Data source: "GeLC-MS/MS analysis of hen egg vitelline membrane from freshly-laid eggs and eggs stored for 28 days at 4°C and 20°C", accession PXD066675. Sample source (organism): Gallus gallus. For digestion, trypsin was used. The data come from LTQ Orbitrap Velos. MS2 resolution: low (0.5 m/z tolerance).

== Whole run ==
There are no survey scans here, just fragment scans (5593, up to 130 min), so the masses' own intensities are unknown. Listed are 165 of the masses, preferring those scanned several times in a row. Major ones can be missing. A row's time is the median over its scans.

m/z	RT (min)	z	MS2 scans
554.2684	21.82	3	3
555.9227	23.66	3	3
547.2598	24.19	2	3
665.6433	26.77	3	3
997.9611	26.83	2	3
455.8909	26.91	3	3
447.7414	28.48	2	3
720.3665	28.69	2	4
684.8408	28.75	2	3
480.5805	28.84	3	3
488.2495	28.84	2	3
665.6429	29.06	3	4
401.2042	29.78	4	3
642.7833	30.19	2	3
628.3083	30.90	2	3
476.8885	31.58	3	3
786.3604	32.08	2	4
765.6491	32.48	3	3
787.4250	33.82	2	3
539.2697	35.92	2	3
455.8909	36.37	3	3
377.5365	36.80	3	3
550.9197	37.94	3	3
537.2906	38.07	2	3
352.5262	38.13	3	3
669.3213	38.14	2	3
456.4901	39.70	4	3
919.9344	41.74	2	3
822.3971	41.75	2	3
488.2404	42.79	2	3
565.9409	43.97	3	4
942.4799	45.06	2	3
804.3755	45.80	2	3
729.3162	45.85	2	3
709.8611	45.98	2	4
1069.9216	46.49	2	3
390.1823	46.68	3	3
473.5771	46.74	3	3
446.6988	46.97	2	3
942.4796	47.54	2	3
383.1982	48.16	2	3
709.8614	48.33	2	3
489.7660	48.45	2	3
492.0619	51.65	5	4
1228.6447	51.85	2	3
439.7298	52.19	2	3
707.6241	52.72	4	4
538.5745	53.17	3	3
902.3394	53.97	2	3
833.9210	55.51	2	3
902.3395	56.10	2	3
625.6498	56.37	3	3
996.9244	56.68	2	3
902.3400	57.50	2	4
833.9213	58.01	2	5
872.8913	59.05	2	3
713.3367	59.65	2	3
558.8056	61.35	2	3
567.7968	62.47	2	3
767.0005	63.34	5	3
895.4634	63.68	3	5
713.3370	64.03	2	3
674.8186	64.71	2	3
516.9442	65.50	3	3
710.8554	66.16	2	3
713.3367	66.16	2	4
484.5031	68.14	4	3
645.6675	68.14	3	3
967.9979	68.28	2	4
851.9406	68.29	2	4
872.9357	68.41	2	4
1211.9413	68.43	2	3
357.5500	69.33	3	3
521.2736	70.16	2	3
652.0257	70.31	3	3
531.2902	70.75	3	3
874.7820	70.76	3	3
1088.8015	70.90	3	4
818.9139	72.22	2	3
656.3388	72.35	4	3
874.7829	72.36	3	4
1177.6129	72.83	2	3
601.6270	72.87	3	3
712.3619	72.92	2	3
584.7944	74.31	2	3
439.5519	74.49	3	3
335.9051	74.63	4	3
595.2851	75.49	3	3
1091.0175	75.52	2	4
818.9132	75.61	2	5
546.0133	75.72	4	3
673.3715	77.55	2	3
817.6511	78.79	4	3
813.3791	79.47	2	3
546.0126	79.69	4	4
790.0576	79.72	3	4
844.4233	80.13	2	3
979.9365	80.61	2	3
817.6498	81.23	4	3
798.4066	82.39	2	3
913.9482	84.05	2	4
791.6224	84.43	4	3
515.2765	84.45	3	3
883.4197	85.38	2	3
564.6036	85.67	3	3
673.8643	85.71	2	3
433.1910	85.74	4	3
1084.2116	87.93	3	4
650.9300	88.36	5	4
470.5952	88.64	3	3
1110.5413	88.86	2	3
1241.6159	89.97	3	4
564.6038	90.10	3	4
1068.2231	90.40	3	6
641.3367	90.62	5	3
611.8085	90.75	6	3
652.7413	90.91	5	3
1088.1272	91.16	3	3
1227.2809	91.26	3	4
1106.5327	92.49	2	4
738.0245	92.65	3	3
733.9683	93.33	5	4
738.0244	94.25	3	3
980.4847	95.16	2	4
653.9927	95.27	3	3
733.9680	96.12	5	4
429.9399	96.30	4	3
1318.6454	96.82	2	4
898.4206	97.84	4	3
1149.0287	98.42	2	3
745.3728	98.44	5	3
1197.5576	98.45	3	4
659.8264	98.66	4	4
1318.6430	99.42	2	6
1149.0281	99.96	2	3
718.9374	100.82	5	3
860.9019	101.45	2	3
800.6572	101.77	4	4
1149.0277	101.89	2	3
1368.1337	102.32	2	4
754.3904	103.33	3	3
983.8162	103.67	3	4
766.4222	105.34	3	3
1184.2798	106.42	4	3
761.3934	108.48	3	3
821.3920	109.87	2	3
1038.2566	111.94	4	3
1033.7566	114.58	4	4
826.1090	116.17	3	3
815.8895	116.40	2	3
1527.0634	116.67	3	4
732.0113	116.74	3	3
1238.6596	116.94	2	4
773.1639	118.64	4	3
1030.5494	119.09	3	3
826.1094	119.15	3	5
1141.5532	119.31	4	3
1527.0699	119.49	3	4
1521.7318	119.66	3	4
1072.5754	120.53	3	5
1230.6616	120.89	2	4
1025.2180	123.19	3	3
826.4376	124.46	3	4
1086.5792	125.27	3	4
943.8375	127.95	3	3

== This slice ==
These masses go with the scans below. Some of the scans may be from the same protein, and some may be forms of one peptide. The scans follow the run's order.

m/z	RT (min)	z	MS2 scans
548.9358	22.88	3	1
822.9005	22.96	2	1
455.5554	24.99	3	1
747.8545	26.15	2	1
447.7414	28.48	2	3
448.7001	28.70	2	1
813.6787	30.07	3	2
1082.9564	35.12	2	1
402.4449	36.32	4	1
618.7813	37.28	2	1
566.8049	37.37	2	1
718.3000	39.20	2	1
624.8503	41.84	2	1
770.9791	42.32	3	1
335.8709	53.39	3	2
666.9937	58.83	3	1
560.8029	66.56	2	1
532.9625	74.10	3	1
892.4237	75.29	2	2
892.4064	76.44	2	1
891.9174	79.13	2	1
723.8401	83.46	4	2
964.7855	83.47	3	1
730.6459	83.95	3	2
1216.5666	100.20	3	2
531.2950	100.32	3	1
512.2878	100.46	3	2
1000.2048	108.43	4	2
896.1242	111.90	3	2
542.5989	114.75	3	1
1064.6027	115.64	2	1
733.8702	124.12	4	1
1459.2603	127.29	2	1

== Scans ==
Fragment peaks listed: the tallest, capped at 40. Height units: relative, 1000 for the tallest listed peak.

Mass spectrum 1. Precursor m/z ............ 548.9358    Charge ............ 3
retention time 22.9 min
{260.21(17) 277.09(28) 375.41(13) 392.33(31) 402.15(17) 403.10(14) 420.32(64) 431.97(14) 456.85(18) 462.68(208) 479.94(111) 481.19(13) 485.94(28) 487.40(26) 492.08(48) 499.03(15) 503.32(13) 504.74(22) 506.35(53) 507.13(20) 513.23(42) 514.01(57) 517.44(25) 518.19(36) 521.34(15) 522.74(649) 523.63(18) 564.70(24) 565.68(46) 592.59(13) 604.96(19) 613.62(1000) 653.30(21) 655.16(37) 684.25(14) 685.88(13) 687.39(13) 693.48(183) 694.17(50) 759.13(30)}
Peak labels:
- 479.94: y9++
- 613.62: y12++ +PAV
- 693.48: y13++ +C[Carbamidomethyl]
- 462.68: y13+++
- 759.13: y14++ +M
- 420.32: b4
Call: AGMC[Carbamidomethyl]PAVGSSPTRPTR
Probability: 90%
Source protein: WAP four-disulfide core domain 2 (WFDC2, A0A8V0YTD7)

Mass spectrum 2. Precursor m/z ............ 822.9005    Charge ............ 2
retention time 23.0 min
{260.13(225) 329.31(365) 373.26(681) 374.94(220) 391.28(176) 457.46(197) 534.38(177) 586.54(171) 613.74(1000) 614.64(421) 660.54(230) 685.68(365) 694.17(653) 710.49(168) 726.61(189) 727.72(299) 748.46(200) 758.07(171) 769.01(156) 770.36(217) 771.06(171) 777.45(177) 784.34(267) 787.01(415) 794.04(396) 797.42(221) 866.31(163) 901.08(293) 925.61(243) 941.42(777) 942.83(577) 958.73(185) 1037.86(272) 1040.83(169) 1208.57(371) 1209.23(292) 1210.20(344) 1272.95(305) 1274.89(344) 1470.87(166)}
Peak labels:
- 373.26: y3 +PTR
- 958.73: y9
- 613.74: y12++ +PAV
- 260.13: b3 +AGM
- 685.68: b14++
- 1470.87: b15 +T
- 710.49: y6-NH3
- 797.42: y7-NH3
Call: AGMC[Carbamidomethyl]PAVGSSPTRPTR
Probability: 99%
Source protein: WAP four-disulfide core domain 2 (WFDC2, A0A8V0YTD7)

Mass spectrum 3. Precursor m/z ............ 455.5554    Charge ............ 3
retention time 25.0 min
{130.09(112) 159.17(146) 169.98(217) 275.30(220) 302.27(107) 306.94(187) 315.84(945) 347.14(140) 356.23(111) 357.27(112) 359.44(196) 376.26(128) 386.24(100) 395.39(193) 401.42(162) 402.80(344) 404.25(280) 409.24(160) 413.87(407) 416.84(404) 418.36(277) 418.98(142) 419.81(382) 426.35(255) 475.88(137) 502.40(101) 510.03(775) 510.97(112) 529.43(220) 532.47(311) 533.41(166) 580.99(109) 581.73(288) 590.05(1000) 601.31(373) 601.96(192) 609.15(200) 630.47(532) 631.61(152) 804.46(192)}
Peak labels:
- 275.30: y2 +KK
- 404.25: y3 +E
- 533.41: y4 +E
- 630.47: y5 +P
- 315.84: y5++
- 804.46: y7 +SS
- 402.80: y7++
- 510.03: y9++ +TI
- 590.05: y10++ +C[Carbamidomethyl]
- 347.14: b2 +WC[Carbamidomethyl]
- 416.84: b7++
- 580.99: y10-H2O++
- 306.94: y5-H2O++ or y8+++
- 359.44: y6++ or b6-H2O++
- 159.17: immonium W
- 631.61: y5 isotope
Call: WC[Carbamidomethyl]TISSPEEKK
Probability: 99%
Source protein: Ovotransferrin (P02789)

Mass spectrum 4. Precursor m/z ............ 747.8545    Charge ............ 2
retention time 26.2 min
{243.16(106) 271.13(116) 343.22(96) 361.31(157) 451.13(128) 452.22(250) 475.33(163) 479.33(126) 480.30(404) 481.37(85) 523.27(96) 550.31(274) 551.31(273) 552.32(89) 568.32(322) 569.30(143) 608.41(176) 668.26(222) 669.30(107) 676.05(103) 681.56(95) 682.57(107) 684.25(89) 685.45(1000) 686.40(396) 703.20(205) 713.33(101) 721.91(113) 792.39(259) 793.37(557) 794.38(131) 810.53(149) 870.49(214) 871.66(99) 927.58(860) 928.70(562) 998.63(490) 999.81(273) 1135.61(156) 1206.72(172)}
Peak labels:
- 361.31: y2 +WR
- 475.33: y3 +N
- 685.45: y5 +PL
- 870.49: y7 +GQ
- 927.58: y8 +G
- 998.63: y9 +A
- 1135.61: y10 +H
- 1206.72: y11 +A
- 568.32: b5
- 810.53: b8 +GGQ
- 271.13: b2-H2O
- 343.22: b3-NH3
- 479.33: b4-H2O
- 480.30: b4-NH3
- 550.31: b5-H2O
- 608.41: b6-NH3
- 792.39: b8-H2O
- 793.37: b8-NH3
- 481.37: b4-NH3 isotope
- 569.30: b5 isotope
- 686.40: y5 isotope
- 794.38: b8-NH3 isotope
- 871.66: y7 isotope
- 928.70: y8 isotope
- 999.81: y9 isotope
Call: QC[Carbamidomethyl]AHAGGQPLNWR
Probability: 99%
Source protein: VWFD domain-containing protein (MUC5ACL, A0A8V0ZNE4)

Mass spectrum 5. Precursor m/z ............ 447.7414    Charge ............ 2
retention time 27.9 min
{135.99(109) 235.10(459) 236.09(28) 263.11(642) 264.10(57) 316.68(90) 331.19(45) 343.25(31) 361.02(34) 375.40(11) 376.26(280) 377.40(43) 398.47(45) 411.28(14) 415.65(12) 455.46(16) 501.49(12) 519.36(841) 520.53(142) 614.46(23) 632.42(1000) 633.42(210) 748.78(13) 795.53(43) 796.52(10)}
Peak labels:
- 519.36: y4
- 632.42: y5 +L
- 316.68: y5++
- 795.53: y6 +Y
- 398.47: y6++
- 263.11: b2 +VY
- 376.26: b3 +L
- 614.46: y5-H2O
- 235.10: a2
- 135.99: immonium Y
- 377.40: b3 isotope
- 520.53: y4 isotope
- 633.42: y5 isotope
- 796.52: y6 isotope
Call: VYLPQM[Oxidation]K
Probability: 80%
Source protein: Ovalbumin-related protein X (SERPINB14C) (OVALX, A0A8V0YAS0), if the peptide is right

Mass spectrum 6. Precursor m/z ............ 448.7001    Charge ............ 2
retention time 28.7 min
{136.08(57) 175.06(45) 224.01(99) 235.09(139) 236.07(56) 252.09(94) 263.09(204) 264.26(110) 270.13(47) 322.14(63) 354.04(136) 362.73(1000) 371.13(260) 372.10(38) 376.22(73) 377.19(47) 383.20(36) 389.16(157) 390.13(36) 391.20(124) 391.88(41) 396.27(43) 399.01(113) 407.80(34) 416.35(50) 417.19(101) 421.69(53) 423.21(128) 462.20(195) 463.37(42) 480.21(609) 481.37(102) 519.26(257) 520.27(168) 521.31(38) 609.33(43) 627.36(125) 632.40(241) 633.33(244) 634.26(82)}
Peak labels:
- 175.06: y1 +R
- 322.14: y2 +M[Oxidation]
- 423.21: y3 +T
- 480.21: y4 +G
- 627.36: y5 +F
- 362.73: y6++ +P
- 391.20: y7++ +G
- 270.13: b3 +DGP
- 417.19: b4 +F
- 462.20: y4-H2O
- 609.33: y5-H2O
- 252.09: b3-H2O
- 389.16: a4
- 463.37: y4-H2O isotope
- 481.37: y4 isotope
Call: DGPFGTM[Oxidation]R
Probability: 99%
Source protein: Metalloproteinase inhibitor 3 (TIMP3, P26652)

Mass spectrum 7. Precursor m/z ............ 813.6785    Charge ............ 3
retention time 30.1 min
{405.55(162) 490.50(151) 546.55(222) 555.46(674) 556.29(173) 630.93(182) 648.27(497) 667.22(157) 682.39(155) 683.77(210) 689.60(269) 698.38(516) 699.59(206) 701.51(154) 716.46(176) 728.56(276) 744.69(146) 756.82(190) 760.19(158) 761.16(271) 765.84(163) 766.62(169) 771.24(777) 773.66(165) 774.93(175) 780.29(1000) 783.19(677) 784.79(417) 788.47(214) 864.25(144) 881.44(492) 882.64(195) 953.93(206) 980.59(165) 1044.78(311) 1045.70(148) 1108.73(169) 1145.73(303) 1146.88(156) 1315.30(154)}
Peak labels:
- 881.44: y9
- 1044.78: y10 +Y
- 1145.73: y11 +T
- 490.50: b7++
- 1108.73: b8 +E
- 698.38: b11++ +GET
- 780.29: b12++ +Y
- 864.25: b14++ +AP
- 689.60: b11-H2O++
- 788.47: a6
- 555.46: y5 or b4
- 771.24: y20+++ or b12-H2O++
- 882.64: y9 isotope
- 1045.70: y10 isotope
- 1146.88: y11 isotope
Call: KEC[Carbamidomethyl]HC[Carbamidomethyl]TYEGETYAPGTSFSSK
Probability: 90%
Source protein: VWFD domain-containing protein (MUC5ACL, A0A8V0ZNE4)

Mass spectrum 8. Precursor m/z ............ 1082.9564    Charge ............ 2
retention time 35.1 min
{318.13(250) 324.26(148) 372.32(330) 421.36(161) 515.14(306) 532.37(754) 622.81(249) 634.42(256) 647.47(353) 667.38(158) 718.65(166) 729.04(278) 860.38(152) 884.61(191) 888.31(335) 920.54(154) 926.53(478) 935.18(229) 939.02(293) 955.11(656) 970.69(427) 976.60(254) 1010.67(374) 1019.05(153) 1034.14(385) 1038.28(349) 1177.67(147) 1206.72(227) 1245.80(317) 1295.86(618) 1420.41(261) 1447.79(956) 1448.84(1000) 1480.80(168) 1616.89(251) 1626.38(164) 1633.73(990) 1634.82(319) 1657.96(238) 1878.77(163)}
Peak labels:
- 372.32: y4
- 532.37: y5 +C[Carbamidomethyl]
- 647.47: y6 +D
- 718.65: y7 +A
- 920.54: y9 +SD
- 1480.80: y13
- 970.69: b9
- 1245.80: b11 +C[Carbamidomethyl]D
- 1447.79: b13 +SD
- 1633.73: b15 +AD
- 1177.67: y11-H2O
- 1616.89: b15-NH3
- 1448.84: b13 isotope
- 1634.82: b15 isotope
Call: GSLGPC[Carbamidomethyl]LERC[Carbamidomethyl]DSDADC[Carbamidomethyl]PGAK
Probability: 90%
Source protein: WAP four-disulfide core domain 2 (WFDC2, A0A8V0YTD7)

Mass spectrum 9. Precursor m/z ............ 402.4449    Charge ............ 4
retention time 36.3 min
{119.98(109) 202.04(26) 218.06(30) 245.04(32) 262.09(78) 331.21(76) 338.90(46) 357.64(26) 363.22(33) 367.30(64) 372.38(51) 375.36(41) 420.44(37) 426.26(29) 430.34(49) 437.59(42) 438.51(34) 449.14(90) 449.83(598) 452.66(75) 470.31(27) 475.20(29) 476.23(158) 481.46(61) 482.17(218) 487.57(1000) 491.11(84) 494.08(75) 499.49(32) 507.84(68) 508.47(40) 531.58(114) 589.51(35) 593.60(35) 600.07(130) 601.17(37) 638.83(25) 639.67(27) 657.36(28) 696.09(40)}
Peak labels:
- 218.06: y2 +AK
- 331.21: y3 +L
- 531.58: y9++
- 600.07: y10++ +H
- 262.09: b2 +FN
- 507.84: b8++
- 638.83: b10++ +YV
- 245.04: b2-NH3
- 487.57: y12+++ or b12+++
- 119.98: immonium F
Call: FNFHGNC[Carbamidomethyl]HYVLAK
Probability: 99%
Source protein: Mucin-5B (MUC5B, Q98UI9)

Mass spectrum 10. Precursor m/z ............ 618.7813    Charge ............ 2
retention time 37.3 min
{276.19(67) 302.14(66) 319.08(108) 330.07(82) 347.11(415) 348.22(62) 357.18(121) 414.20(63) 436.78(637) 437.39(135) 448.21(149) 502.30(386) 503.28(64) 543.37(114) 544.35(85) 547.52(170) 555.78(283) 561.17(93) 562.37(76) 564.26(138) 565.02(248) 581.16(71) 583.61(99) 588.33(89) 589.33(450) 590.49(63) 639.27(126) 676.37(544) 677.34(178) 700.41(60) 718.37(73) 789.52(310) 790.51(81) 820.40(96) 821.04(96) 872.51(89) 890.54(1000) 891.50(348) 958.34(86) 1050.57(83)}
Against scan 3, this peptide measures about 128.10 Da lighter. Recurring here: that scan's b2. Shifted by that mass: that scan's y3 to 276.19 (y2 here), y5 to 502.30 (y4 here), y7 to 676.37 (y6 here).
Peak labels:
- 276.19: y2 +EK
- 502.30: y4 +PE
- 589.33: y5 +S
- 676.37: y6 +S
- 789.52: y7 +I
- 890.54: y8 +T
- 1050.57: y9 +C[Carbamidomethyl]
- 347.11: b2 +WC[Carbamidomethyl]
- 448.21: b3 +T
- 561.17: b4 +I
- 872.51: y8-H2O
- 436.78: y8-H2O++
- 543.37: b4-H2O
- 718.37: b6-NH3
- 319.08: a2
- 503.28: y4 isotope
- 590.49: y5 isotope
- 677.34: y6 isotope
- 790.51: y7 isotope
- 891.50: y8 isotope
Call: WC[Carbamidomethyl]TISSPEEK
Probability: 99%
Source protein: Ovotransferrin (P02789)

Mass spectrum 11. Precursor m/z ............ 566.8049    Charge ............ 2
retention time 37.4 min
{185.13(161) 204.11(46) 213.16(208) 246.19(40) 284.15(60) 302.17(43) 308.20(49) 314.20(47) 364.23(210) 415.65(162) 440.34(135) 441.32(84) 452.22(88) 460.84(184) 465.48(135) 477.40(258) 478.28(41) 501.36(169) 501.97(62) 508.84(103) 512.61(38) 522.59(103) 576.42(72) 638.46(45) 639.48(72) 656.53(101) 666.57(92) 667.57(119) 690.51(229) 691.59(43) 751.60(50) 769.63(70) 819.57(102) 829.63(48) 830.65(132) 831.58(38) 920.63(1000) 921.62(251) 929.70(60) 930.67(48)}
Peak labels:
- 364.23: y3 +C[Carbamidomethyl]GK
- 477.40: y4 +I
- 576.42: y5 +V
- 690.51: y6 +N
- 819.57: y7 +E
- 920.63: y8 +T
- 460.84: y8++
- 213.16: b2 +IV
- 314.20: b3 +T
- 656.53: b6 +ENV
- 769.63: b7 +I
- 929.70: b8 +C[Carbamidomethyl]
- 501.36: y9-H2O++
- 638.46: b6-H2O
- 639.48: b6-NH3
- 751.60: b7-H2O
- 478.28: y4 isotope
- 691.59: y6 isotope
- 921.62: y8 isotope
Call: IVTENVIC[Carbamidomethyl]GK
Probability: 99%
Source protein: Mucin-6 (MUC6, F1NBL0)

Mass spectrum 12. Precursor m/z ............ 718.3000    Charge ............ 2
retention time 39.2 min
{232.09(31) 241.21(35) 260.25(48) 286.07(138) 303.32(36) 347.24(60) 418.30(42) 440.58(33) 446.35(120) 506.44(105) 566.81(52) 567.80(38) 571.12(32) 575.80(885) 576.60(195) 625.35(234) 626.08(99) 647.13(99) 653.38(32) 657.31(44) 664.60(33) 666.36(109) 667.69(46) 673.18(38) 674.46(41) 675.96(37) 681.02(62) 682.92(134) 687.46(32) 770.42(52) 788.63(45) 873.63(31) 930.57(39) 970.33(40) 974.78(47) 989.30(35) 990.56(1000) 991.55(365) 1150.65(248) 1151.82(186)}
Peak labels:
- 506.44: y4
- 666.36: y5 +C[Carbamidomethyl]
- 990.56: y8 +PNL
- 1150.65: y9 +C[Carbamidomethyl]
- 575.80: y9++
- 625.35: y10++ +V
- 286.07: b3 +DAV
- 446.35: b4 +C[Carbamidomethyl]
- 657.31: b6 +PN
- 770.42: b7 +L
- 930.57: b8 +C[Carbamidomethyl]
- 418.30: a4
- 991.55: y8 isotope
- 1151.82: y9 isotope
Call: DAVC[Carbamidomethyl]PNLC[Carbamidomethyl]TDDR
Probability: 99%
Source protein: WAP four-disulfide core domain 2 (WFDC2, A0A8V0YTD7)

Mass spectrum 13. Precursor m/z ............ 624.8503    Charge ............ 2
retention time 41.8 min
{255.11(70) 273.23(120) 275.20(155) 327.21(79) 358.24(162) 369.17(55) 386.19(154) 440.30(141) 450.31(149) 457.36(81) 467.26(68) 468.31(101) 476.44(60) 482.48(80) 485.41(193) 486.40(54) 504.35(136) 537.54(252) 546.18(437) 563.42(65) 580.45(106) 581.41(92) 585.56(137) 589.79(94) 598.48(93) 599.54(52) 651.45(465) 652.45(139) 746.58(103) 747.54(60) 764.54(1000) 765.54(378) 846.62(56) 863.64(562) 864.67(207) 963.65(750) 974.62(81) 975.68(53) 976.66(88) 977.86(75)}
Peak labels:
- 275.20: y2 +KK
- 504.35: y4 +ND
- 651.45: y5 +F
- 764.54: y6 +L
- 863.64: y7 +V
- 976.66: y8 +L
- 546.18: y9++ +N
- 273.23: b3 +GTN
- 386.19: b4 +L
- 485.41: b5 +V
- 598.48: b6 +L
- 974.62: b9 +FND
- 746.58: y6-H2O
- 846.62: y7-NH3
- 255.11: b3-H2O
- 369.17: b4-NH3
- 467.26: b5-H2O
- 468.31: b5-NH3
- 580.45: b6-H2O
- 358.24: a4
- 457.36: a5
- 652.45: y5 isotope
- 765.54: y6 isotope
- 864.67: y7 isotope
- 975.68: b9 isotope
Call: GTNLVLFNDKK
Probability: 99%
Source protein: Mucin-5B (MUC5B, Q98UI9)

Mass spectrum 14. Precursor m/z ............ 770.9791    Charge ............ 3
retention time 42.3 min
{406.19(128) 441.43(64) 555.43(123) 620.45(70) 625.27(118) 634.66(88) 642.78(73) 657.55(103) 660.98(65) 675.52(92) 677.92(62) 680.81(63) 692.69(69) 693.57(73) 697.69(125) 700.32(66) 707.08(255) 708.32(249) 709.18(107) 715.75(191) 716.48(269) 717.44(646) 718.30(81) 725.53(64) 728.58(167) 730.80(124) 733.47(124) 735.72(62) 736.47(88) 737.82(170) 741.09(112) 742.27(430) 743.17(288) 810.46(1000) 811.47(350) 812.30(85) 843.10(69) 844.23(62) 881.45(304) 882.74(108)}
Relative to scan 7, the neutral mass is about 128.10 Da lighter. Shared peaks include that scan's y9. Moved by the same mass, divided by the ion's charge: that scan's b11++ to 634.66 (b10++ here), b12++ to 715.75 (b11++ here).
Peak labels:
- 555.43: y5
- 810.46: y8 +PGT
- 881.45: y9 +A
- 441.43: y9++
- 730.80: y14++
- 634.66: b10++
- 715.75: b11++ +Y
- 625.27: b10-H2O++
- 742.27: b12-H2O++
- 811.47: y8 isotope
Call: EC[Carbamidomethyl]HC[Carbamidomethyl]TYEGETYAPGTSFSSK
Probability: 90%
Source protein: VWFD domain-containing protein (MUC5ACL, A0A8V0ZNE4)

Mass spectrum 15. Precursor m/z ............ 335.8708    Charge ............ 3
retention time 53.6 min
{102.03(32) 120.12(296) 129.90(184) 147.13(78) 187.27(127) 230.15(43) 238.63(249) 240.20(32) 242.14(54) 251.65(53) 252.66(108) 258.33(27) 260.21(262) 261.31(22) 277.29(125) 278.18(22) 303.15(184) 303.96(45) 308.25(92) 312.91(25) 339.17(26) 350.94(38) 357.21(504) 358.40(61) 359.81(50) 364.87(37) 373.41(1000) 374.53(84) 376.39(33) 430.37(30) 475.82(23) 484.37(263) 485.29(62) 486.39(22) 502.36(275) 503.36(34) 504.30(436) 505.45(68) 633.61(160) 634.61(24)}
Peak labels:
- 147.13: y1 +K
- 260.21: y2 +L
- 373.41: y3 +L
- 187.27: y3++
- 502.36: y4 +E
- 251.65: y4++
- 129.90: b2++ +KE
- 357.21: b3 +V
- 504.30: b4 +F
- 252.66: b4++
- 484.37: y4-H2O
- 240.20: b2-H2O
- 308.25: b5-H2O++
- 230.15: a2
- 120.12: immonium F
- 358.40: b3 isotope
- 374.53: y3 isotope
- 503.36: y4 isotope
- 505.45: b4 isotope
Call: KEVFELLK
Probability: 99%
Source protein: Uromodulin (UMOD, A0A8V0ZX78)

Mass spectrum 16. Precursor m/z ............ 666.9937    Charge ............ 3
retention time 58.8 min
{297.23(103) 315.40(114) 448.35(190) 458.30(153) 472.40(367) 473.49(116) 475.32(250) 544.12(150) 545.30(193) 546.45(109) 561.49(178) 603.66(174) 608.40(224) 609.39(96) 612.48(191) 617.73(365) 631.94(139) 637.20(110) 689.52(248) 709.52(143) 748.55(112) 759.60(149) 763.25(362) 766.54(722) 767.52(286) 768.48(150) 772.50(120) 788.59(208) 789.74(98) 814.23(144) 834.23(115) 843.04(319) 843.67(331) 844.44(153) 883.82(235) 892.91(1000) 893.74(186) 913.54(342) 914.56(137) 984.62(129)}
Peak labels:
- 448.35: y3 +SWR
- 608.40: y4 +C[Carbamidomethyl]
- 709.52: y5 +T
- 766.54: y6 +G
- 913.54: y7 +F
- 984.62: y8 +A
- 763.25: y13++
- 843.04: y14++ +C[Carbamidomethyl]
- 892.91: y15++ +V
- 315.40: b3 +SKV
- 475.32: b4 +C[Carbamidomethyl]
- 544.12: b10++
- 617.73: b11++ +F
- 297.23: b3-H2O
- 458.30: b4-NH3
- 609.39: y4 isotope
- 767.52: y6 isotope
- 914.56: y7 isotope
Call: SKVC[Carbamidomethyl]PKPFAAFGTC[Carbamidomethyl]SWR
Probability: 99%
Source protein: Gallinacin-11 (GAL11, Q6IV20)

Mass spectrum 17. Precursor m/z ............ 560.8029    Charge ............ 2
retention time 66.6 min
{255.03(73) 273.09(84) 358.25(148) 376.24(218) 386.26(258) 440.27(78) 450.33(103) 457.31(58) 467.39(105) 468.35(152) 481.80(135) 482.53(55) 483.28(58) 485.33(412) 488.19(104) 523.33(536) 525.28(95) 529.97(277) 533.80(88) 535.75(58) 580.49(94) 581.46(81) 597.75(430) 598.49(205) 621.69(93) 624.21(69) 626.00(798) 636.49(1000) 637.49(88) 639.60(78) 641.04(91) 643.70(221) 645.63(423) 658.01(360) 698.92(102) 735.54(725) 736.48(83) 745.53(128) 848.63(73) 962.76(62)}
Compared with scan 13, this peptide measures about 128.09 Da lighter. Recurring here: scan 13's b3, b4, b5 and b6. Moved by the same mass: scan 13's y4 to 376.24 (y3 here), y5 to 523.33 (y4 here), y6 to 636.49 (y5 here), y7 to 735.54 (y6 here), y8 to 848.63 (y7 here).
Peak labels:
- 376.24: y3 +NDK
- 523.33: y4 +F
- 636.49: y5 +L
- 735.54: y6 +V
- 848.63: y7 +L
- 962.76: y8 +N
- 481.80: y8++
- 273.09: b3 +GTN
- 386.26: b4 +L
- 485.33: b5 +V
- 598.49: b6 +L
- 745.53: b7 +F
- 467.39: b5-H2O
- 468.35: b5-NH3
- 580.49: b6-H2O
- 457.31: a5
- 358.25: a4 or y3-H2O
- 637.49: y5 isotope
- 736.48: y6 isotope
Call: GTNLVLFNDK
Probability: 99%
Source protein: Mucin-5B (MUC5B, Q98UI9)

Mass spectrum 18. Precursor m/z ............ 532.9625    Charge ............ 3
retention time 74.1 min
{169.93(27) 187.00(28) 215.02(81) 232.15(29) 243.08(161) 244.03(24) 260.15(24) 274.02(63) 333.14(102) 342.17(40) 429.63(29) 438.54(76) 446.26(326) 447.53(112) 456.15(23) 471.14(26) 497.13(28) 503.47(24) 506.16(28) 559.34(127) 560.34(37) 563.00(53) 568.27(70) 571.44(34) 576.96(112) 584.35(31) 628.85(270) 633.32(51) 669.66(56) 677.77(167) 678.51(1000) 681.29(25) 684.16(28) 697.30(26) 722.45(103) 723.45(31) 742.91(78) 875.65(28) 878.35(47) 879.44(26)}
Peak labels:
- 232.15: y2 +GR
- 333.14: y3 +T
- 446.26: y4 +I
- 559.34: y5 +L
- 722.45: y6 +Y
- 571.44: y9++ +KYQ
- 677.77: y11++ +VN
- 243.08: b2 +LE
- 342.17: b3 +V
- 456.15: b4 +N
- 584.35: b5 +K
- 215.02: y2-NH3 or a2
- 560.34: y5 isotope
- 723.45: y6 isotope
Call: LEVNKYQYLITGR
Probability: 99%
Source protein: Metalloproteinase inhibitor 3 (TIMP3, P26652)

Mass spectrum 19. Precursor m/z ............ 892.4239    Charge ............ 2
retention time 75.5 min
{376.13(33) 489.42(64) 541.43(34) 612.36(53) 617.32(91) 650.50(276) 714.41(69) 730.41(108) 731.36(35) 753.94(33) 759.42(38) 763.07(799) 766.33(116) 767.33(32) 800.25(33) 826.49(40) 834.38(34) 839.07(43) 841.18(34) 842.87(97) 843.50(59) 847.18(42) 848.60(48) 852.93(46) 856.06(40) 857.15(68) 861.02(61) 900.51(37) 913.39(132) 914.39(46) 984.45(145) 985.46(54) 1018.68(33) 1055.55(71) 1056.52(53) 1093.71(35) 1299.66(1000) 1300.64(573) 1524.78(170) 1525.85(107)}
Against scan 16, this peptide measures about 215.13 Da lighter. The peaks in common include that scan's y6, y7, y8, y13++ and y14++.
Peak labels:
- 766.33: y6
- 913.39: y7 +F
- 984.45: y8 +A
- 1055.55: y9 +A
- 1299.66: y11 +PF
- 650.50: y11++
- 714.41: y12++ +K
- 1524.78: y13 +P
- 763.07: y13++
- 842.87: y14++ +C[Carbamidomethyl]
- 1018.68: b9
- 753.94: y13-H2O++
- 767.33: y6 isotope
- 914.39: y7 isotope
- 985.46: y8 isotope
- 1056.52: y9 isotope
- 1300.64: y11 isotope
- 1525.85: y13 isotope
Call: VC[Carbamidomethyl]PKPFAAFGTC[Carbamidomethyl]SWR
Probability: 99%
Source protein: Gallinacin-11 (GAL11, Q6IV20)

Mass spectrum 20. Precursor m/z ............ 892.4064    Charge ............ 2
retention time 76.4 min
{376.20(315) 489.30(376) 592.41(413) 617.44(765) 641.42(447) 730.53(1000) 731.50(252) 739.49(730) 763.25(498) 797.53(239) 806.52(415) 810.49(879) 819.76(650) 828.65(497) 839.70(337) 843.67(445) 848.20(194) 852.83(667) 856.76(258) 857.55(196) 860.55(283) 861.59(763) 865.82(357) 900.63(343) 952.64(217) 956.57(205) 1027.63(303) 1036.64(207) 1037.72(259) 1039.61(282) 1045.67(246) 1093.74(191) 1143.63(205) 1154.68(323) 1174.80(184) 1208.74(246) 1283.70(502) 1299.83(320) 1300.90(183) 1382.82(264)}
Peak labels:
- 592.41: y5
- 739.49: y6 +F
- 810.49: y7 +A
- 952.64: y9 +AA
- 1039.61: y10 +S
- 1154.68: y11 +D
- 1283.70: y12 +E
- 1382.82: y13 +V
- 806.52: y16++ +TGA
- 1045.67: b12
- 797.53: y16-H2O++
- 956.57: b11-H2O
- 1027.63: b12-H2O
- 1174.80: b13-H2O
Call: TATGAVEDSAAAFGN[Deamidated]SWK
Probability: 95%
Source protein: Mucin-5B (MUC5B, Q98UI9)

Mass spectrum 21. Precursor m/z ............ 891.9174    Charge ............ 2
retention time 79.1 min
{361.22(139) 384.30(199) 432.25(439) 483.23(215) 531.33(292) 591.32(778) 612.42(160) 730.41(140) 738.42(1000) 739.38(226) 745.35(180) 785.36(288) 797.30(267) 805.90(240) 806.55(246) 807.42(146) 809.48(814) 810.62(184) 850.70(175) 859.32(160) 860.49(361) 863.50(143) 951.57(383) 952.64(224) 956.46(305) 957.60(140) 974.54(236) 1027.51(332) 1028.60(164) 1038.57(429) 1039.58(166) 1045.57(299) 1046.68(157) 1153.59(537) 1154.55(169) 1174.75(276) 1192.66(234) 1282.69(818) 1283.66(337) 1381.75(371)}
Peak labels:
- 591.32: y5
- 738.42: y6 +F
- 809.48: y7 +A
- 951.57: y9 +AA
- 1038.57: y10 +S
- 1153.59: y11 +D
- 1282.69: y12 +E
- 1381.75: y13 +V
- 805.90: y16++ +TGA
- 745.35: b8
- 974.54: b11 +SAA
- 1045.57: b12 +A
- 1192.66: b13 +F
- 863.50: y8-NH3
- 384.30: b5-H2O
- 483.23: b6-H2O
- 612.42: b7-H2O
- 956.46: b11-H2O
- 1027.51: b12-H2O
- 739.38: y6 isotope
- 810.62: y7 isotope
- 952.64: y9 isotope
- 957.60: b11-H2O isotope
- 1028.60: b12-H2O isotope
- 1039.58: y10 isotope
- 1046.68: b12 isotope
- 1154.55: y11 isotope
- 1283.66: y12 isotope
Call: TATGAVEDSAAAFGNSWK
Probability: 99%
Source protein: Mucin-5B (MUC5B, Q98UI9)

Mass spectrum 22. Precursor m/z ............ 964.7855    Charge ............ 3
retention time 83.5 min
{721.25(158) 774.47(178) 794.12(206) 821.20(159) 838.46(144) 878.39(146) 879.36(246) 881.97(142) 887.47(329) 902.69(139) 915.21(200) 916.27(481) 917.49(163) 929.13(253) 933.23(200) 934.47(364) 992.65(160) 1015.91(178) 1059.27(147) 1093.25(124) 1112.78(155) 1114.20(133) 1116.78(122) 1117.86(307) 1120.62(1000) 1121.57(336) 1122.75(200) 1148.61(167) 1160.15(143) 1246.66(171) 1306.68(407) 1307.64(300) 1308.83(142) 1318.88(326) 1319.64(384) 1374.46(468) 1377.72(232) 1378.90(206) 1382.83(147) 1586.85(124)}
Peak labels:
- 774.47: y7
- 934.47: y8 +C[Carbamidomethyl]
- 1120.62: y10 +GE
- 1306.68: y11 +W
- 1377.72: y12 +A
- 1116.78: y18++
- 1318.88: y22++
- 1382.83: y23++ +Q
- 1586.85: b13
- 794.12: b13++
- 1117.86: b18++
- 881.97: y15-H2O++
- 1121.57: y10 isotope
- 1307.64: y11 isotope
- 1378.90: y12 isotope
Call: KQFGAEC[Carbamidomethyl]KYQFQAWGEC[Carbamidomethyl]DLNTALK
Probability: 99%
Source protein: Pleiotrophin (PTN, P32760)

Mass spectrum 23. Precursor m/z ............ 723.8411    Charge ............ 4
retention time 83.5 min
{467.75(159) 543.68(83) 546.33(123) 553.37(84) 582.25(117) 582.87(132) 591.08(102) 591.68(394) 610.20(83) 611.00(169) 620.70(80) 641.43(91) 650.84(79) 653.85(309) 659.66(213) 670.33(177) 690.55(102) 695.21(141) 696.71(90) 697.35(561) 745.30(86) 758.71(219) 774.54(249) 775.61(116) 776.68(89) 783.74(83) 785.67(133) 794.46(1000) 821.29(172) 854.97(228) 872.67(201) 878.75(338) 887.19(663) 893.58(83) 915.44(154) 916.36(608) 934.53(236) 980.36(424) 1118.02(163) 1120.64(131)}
Same neutral mass as scan 22, in a different charge state and at about the same time. Shared peaks include that scan's y7, y8 and y10.
Peak labels:
- 546.33: y5
- 659.66: y6 +L
- 774.54: y7 +D
- 934.53: y8 +C[Carbamidomethyl]
- 1120.64: y10 +GE
- 620.70: b10++
- 758.71: b12++ +FQ
- 887.19: b14++ +AW
- 591.68: b14+++
- 915.44: b15++ +G
- 611.00: b15+++
- 980.36: b16++ +E
- 854.97: b21+++
- 878.75: b22+++ +A
- 641.43: y6-H2O
- 653.85: b16+++ or y11++
- 821.29: b7 or b20+++
- 775.61: y7 isotope
Call: KQFGAEC[Carbamidomethyl]KYQFQAWGEC[Carbamidomethyl]DLNTALK
Probability: 99%
Source protein: Pleiotrophin (PTN, P32760)

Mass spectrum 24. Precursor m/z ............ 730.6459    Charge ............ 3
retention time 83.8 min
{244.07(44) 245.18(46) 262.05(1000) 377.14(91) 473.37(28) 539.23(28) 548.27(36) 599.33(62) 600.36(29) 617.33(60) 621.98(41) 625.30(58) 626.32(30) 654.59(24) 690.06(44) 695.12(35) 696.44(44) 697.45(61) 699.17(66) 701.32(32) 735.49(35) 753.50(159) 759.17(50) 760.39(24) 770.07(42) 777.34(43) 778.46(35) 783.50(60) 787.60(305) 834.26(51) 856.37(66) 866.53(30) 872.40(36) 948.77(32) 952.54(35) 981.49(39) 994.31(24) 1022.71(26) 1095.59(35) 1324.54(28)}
Peak labels:
- 625.30: y5
- 753.50: y6 +Q
- 377.14: y6++
- 866.53: y7 +I
- 981.49: y8 +D
- 621.98: y10++ +FN
- 787.60: y13++ +C[Carbamidomethyl]GN
- 872.40: y15++ +GL
- 952.54: y16++ +C[Carbamidomethyl]
- 617.33: b6
- 777.34: b7 +C[Carbamidomethyl]
- 1324.54: b12
- 783.50: b14++ +IQ
- 599.33: b6-H2O
- 626.32: y5 isotope
Call: GQTC[Carbamidomethyl]GLC[Carbamidomethyl]GNFNDIQTDDFK
Probability: 99%
Source protein: VWFD domain-containing protein (MUC5ACL, A0A8V0ZNE4)

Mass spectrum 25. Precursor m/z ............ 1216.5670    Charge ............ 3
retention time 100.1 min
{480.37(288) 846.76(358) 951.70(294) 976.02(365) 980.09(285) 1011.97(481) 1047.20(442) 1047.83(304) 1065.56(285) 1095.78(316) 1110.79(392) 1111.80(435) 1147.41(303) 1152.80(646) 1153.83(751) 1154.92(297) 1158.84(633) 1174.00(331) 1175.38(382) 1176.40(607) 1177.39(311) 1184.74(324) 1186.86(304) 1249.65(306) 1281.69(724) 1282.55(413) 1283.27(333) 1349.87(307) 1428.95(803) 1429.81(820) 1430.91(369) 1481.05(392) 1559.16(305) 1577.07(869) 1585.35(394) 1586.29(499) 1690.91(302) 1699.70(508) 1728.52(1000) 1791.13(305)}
Peak labels: -
Call: no confident match

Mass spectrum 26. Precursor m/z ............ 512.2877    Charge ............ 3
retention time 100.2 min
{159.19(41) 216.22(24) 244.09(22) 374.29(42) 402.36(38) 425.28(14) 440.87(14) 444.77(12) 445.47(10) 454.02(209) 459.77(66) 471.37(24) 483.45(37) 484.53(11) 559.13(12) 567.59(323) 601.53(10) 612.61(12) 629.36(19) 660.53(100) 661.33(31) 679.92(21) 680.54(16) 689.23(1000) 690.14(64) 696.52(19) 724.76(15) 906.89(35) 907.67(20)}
Peak labels:
- 696.52: y6
- 454.02: y8++ +PI
- 567.59: y10++ +NI
- 660.53: y11++ +W
- 689.23: y12++ +G
- 459.77: y12+++
- 483.45: y13+++ +A
- 216.22: b3 +SAG
- 402.36: b4 +W
- 629.36: b6 +NI
- 679.92: y12-H2O++
- 374.29: a4
Call: SAGWNIPIGTLLHR
Probability: 50%
Alternatives: SAGWNIPIGTLIHR [50%]
These differ only by I and L, which have the same mass.
Source protein: Ovotransferrin (P02789)

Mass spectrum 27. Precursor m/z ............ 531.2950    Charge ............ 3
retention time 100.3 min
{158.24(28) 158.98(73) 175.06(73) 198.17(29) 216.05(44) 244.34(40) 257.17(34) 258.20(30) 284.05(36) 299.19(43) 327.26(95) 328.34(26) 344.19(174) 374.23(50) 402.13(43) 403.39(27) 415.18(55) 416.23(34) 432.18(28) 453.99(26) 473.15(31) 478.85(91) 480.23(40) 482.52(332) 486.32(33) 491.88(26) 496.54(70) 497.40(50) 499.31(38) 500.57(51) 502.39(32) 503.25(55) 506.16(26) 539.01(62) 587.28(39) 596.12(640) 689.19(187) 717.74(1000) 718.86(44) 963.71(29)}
Peak labels:
- 175.06: y1 +R
- 482.52: y8++
- 539.01: y9++ +I
- 596.12: y10++ +N
- 689.19: y11++ +W
- 717.74: y12++ +G
- 478.85: y12+++
- 216.05: b3 +SAG
- 402.13: b4 +W
Call: SAGWNIPIGTLLH[Carbamidomethyl]R
Probability: 30%
Alternatives: SAGWNIPIGTLIH[Carbamidomethyl]R [30%]
These differ only by I and L, which have the same mass.
Source protein: Ovotransferrin (P02789), if the peptide is right

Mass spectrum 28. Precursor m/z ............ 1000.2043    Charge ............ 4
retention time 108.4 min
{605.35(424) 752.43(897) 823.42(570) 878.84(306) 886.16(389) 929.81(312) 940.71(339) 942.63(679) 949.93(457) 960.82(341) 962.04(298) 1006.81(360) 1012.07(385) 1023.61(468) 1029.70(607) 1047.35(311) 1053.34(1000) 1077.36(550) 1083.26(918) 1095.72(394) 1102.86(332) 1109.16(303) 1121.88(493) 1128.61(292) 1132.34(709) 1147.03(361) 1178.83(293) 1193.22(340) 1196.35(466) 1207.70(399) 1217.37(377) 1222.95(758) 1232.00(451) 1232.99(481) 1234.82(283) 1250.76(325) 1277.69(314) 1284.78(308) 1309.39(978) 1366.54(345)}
Peak labels:
- 605.35: y5
- 752.43: y6 +F
- 823.42: y7 +A
- 1109.16: y21++
- 1217.37: y23++ +TD
- 1309.39: b24++
- 1178.83: b21-H2O++ or y33-H2O+++
Call: GQTC[Carbamidomethyl]GLC[Carbamidomethyl]GNFNDIQTDDFKTTSGVIEGTSAAFGNTWK
Probability: 60%
Source protein: VWFD domain-containing protein (MUC5ACL, A0A8V0ZNE4), if the peptide is right

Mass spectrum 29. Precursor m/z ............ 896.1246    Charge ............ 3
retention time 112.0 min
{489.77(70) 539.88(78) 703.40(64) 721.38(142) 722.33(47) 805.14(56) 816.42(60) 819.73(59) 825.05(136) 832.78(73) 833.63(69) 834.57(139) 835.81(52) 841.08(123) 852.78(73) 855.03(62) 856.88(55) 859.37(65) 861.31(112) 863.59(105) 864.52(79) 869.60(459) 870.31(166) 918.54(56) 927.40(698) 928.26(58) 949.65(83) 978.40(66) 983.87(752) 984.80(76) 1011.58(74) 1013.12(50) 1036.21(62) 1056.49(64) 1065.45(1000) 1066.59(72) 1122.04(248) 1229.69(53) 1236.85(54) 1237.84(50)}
Peak labels:
- 841.08: y14++
- 869.60: y15++ +G
- 927.40: y16++ +D
- 983.87: y17++ +L
- 1065.45: y18++ +Y
- 1122.04: y19++ +L
- 1236.85: y21++ +TE
- 825.05: y21+++
- 721.38: b6
- 834.57: b7 +L
- 949.65: b8 +D
- 855.03: b15++
- 863.59: y7-H2O
- 703.40: b6-H2O
- 816.42: b7-H2O
- 722.33: b6 isotope
Call: DVTELYLDGNQFTLVPKELSNYK
Probability: 90%
Source protein: Slit homolog 2 protein (SLIT2, A0A8V0Y6V4)

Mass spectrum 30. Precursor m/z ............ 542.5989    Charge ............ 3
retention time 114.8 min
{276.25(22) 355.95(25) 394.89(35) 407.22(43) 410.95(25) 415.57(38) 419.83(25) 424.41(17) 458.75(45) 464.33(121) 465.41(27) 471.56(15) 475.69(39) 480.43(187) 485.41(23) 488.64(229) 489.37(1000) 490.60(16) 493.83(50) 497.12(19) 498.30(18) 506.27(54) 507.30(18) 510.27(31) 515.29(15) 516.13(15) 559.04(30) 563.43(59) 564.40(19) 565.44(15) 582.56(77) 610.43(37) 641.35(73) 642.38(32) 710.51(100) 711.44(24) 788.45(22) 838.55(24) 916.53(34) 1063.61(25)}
Peak labels:
- 407.22: y3 +YPK
- 464.33: y4 +G
- 563.43: y5 +V
- 710.51: y6 +F
- 355.95: y6++
- 838.55: y7 +Q
- 419.83: y7++
- 559.04: y9++ +MF
- 510.27: b4
- 641.35: b5 +M
- 788.45: b6 +F
- 394.89: b6++
- 916.53: b7 +Q
- 458.75: b7++
- 1063.61: b8 +F
- 610.43: b10++ +VG
- 465.41: y4 isotope
- 564.40: y5 isotope
- 642.38: b5 isotope
- 711.44: y6 isotope
Call: FSFQMFQFVGYPK
Probability: 99%
Source protein: Uromodulin (UMOD, A0A8V0ZX78)

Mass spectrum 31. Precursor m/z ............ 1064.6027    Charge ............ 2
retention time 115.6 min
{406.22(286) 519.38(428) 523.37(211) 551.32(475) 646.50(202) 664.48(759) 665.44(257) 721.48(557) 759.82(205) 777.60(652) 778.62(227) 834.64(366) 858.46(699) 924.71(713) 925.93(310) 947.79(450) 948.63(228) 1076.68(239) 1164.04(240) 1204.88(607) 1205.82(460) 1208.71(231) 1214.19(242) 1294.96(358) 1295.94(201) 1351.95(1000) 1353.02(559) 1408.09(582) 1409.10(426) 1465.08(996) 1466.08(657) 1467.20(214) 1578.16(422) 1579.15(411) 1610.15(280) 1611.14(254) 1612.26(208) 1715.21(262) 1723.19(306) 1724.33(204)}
Peak labels:
- 406.22: y4
- 519.38: y5 +I
- 721.48: y7 +SD
- 834.64: y8 +L
- 947.79: y9 +L
- 1076.68: y10 +E
- 1204.88: y11 +K
- 1351.95: y12 +F
- 1465.08: y13 +L
- 1578.16: y14 +L
- 1715.21: y15 +H
- 858.46: y15++
- 551.32: b5
- 664.48: b6 +L
- 777.60: b7 +L
- 924.71: b8 +F
- 1294.96: b11 +KEL
- 1408.09: b12 +L
- 1610.15: b14 +SD
- 1723.19: b15 +I
- 646.50: b6-H2O
- 759.82: b7-H2O
- 1164.04: b10-H2O
- 523.37: a5
- 665.44: b6 isotope
- 778.62: b7 isotope
- 948.63: y9 isotope
- 1205.82: y11 isotope
- 1295.94: b11 isotope
- 1353.02: y12 isotope
- 1409.10: b12 isotope
- 1466.08: y13 isotope
- 1579.15: y14 isotope
- 1611.14: b14 isotope
- 1724.33: b15 isotope
Call: SVNIHLLFKELLSDITASK
Probability: 99%
Source protein: Ovalbumin-related protein X (SERPINB14C) (OVALX, A0A8V0YAS0)

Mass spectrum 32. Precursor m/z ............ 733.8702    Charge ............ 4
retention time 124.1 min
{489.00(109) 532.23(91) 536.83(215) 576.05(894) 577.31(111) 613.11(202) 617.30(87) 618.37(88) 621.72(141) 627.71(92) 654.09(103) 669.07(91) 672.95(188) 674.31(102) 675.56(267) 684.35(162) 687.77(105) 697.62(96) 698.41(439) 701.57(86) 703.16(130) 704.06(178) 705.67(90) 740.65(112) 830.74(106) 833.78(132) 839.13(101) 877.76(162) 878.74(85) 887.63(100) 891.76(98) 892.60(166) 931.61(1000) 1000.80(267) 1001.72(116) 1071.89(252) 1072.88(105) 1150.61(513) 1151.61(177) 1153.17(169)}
Peak labels:
- 1150.61: y9
- 576.05: y9++
- 931.61: y15++
- 627.71: b6
- 740.65: b7 +L
- 887.63: b8 +F
- 1000.80: b9 +L
- 1071.89: b10 +A
- 705.67: b13-H2O++
- 833.78: y13++ or b15-H2O++
- 1001.72: b9 isotope
- 1072.88: b10 isotope
- 1151.61: y9 isotope
Call: AALLEELFLAPVC[Carbamidomethyl]QQVPAW[Dioxidation]M[Oxidation]DDVLR
Probability: 35%
Source protein: OvoglobulinG2 type AA (G2, I0J172), if the peptide is right

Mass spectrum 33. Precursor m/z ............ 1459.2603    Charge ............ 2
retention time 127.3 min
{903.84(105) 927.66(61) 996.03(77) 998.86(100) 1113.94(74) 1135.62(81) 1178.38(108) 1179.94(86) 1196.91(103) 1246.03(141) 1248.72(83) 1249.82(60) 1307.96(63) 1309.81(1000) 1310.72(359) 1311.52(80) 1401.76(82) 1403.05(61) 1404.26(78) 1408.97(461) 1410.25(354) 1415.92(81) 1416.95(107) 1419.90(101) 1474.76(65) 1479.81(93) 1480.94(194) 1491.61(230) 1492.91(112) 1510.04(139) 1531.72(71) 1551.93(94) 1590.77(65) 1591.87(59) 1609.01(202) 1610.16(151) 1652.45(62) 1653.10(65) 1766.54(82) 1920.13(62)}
Peak labels:
- 998.86: y8
- 1309.81: y11 +PIT
- 1408.97: y12 +V
- 1479.81: y13 +A
- 1510.04: b14
- 1609.01: b15 +V
- 1920.13: b18 +PIT
- 1135.62: b10-H2O
- 1248.72: b11-H2O
- 1249.82: b11-H2O isotope
- 1310.72: y11 isotope
- 1610.16: b15 isotope
Call: TASYLEPYDLLTAAVPITDTLYVM[Oxidation]LK
Probability: 60%
Source protein: Uromodulin (UMOD, A0A8V0ZX78), if the peptide is right

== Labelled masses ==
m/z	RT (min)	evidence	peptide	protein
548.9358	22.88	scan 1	AGMC[Carbamidomethyl]PAVGSSPTRPTR	WFDC2
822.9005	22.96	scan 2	AGMC[Carbamidomethyl]PAVGSSPTRPTR	WFDC2
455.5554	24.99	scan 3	WC[Carbamidomethyl]TISSPEEKK	Ovotransferrin (P02789)
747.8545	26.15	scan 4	QC[Carbamidomethyl]AHAGGQPLNWR	MUC5ACL
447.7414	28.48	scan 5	VYLPQM[Oxidation]K (uncertain)	OVALX, if the peptide is right
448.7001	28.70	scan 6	DGPFGTM[Oxidation]R	TIMP3
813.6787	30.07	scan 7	KEC[Carbamidomethyl]HC[Carbamidomethyl]TYEGETYAPGTSFSSK	MUC5ACL
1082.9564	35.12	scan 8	GSLGPC[Carbamidomethyl]LERC[Carbamidomethyl]DSDADC[Carbamidomethyl]PGAK	WFDC2
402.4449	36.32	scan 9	FNFHGNC[Carbamidomethyl]HYVLAK	MUC5B
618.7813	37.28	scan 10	WC[Carbamidomethyl]TISSPEEK	Ovotransferrin (P02789)
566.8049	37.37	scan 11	IVTENVIC[Carbamidomethyl]GK	MUC6
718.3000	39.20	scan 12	DAVC[Carbamidomethyl]PNLC[Carbamidomethyl]TDDR	WFDC2
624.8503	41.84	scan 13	GTNLVLFNDKK	MUC5B
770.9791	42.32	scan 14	EC[Carbamidomethyl]HC[Carbamidomethyl]TYEGETYAPGTSFSSK	MUC5ACL
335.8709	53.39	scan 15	KEVFELLK	UMOD
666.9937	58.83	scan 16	SKVC[Carbamidomethyl]PKPFAAFGTC[Carbamidomethyl]SWR	GAL11
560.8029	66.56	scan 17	GTNLVLFNDK	MUC5B
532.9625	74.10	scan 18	LEVNKYQYLITGR	TIMP3
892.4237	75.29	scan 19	VC[Carbamidomethyl]PKPFAAFGTC[Carbamidomethyl]SWR	GAL11
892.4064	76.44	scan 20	TATGAVEDSAAAFGN[Deamidated]SWK	MUC5B
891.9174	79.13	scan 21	TATGAVEDSAAAFGNSWK	MUC5B
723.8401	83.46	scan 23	KQFGAEC[Carbamidomethyl]KYQFQAWGEC[Carbamidomethyl]DLNTALK	PTN
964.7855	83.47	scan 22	KQFGAEC[Carbamidomethyl]KYQFQAWGEC[Carbamidomethyl]DLNTALK	PTN
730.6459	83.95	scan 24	GQTC[Carbamidomethyl]GLC[Carbamidomethyl]GNFNDIQTDDFK	MUC5ACL
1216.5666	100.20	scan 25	unlabelled	-
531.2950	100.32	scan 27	SAGWNIPIGTLLH[Carbamidomethyl]R (only a guess)	Ovotransferrin (P02789), if the peptide is right
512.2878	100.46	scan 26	SAGWNIPIGTLLHR (I or L uncertain)	Ovotransferrin (P02789)
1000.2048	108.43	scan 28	GQTC[Carbamidomethyl]GLC[Carbamidomethyl]GNFNDIQTDDFKTTSGVIEGTSAAFGNTWK (uncertain)	MUC5ACL, if the peptide is right
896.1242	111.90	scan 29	DVTELYLDGNQFTLVPKELSNYK	SLIT2
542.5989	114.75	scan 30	FSFQMFQFVGYPK	UMOD
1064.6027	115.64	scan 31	SVNIHLLFKELLSDITASK	OVALX
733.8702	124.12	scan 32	AALLEELFLAPVC[Carbamidomethyl]QQVPAW[Dioxidation]M[Oxidation]DDVLR (only a guess)	OvoglobulinG2 type AA (I0J172), if the peptide is right
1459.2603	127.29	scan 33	TASYLEPYDLLTAAVPITDTLYVM[Oxidation]LK (uncertain)	UMOD, if the peptide is right

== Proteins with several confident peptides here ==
- Scans 1, 2, 8 and 12: 3 peptides of WAP four-disulfide core domain 2 (WFDC2, A0A8V0YTD7). These scans cover residues 59-74, 153-164 and 198-217 of its 282 residues.
- Scans 3, 10 and 26: 3 peptides of Ovotransferrin (P02789). These scans cover residues 28-38 and 141-154 of its 705 residues. Scan 27 may belong here too.
- Scans 4, 7, 14 and 24: 4 peptides of VWFD domain-containing protein (MUC5ACL, A0A8V0ZNE4). These scans cover residues 321-333, 396-416 and 569-587 of its 2139 residues. Scan 28 may belong here too.
- Scans 6 and 18: 2 peptides of Metalloproteinase inhibitor 3 (TIMP3, P26652). These scans cover residues 55-62 and 96-108 of its 212 residues.
- Scans 9, 13, 17, 20 and 21: 4 peptides of Mucin-5B (MUC5B, Q98UI9). These scans cover residues 416-428, 547-564 and 1509-1519 of its 2108 residues.
- Scans 15 and 30: 2 peptides of Uromodulin (UMOD, A0A8V0ZX78). These scans cover residues 99-106 and 306-318 of its 419 residues. Scan 33 may belong here too.
- Scans 16 and 19: 2 peptides of Gallinacin-11 (GAL11, Q6IV20). These scans cover residues 40-56 of its 104 residues.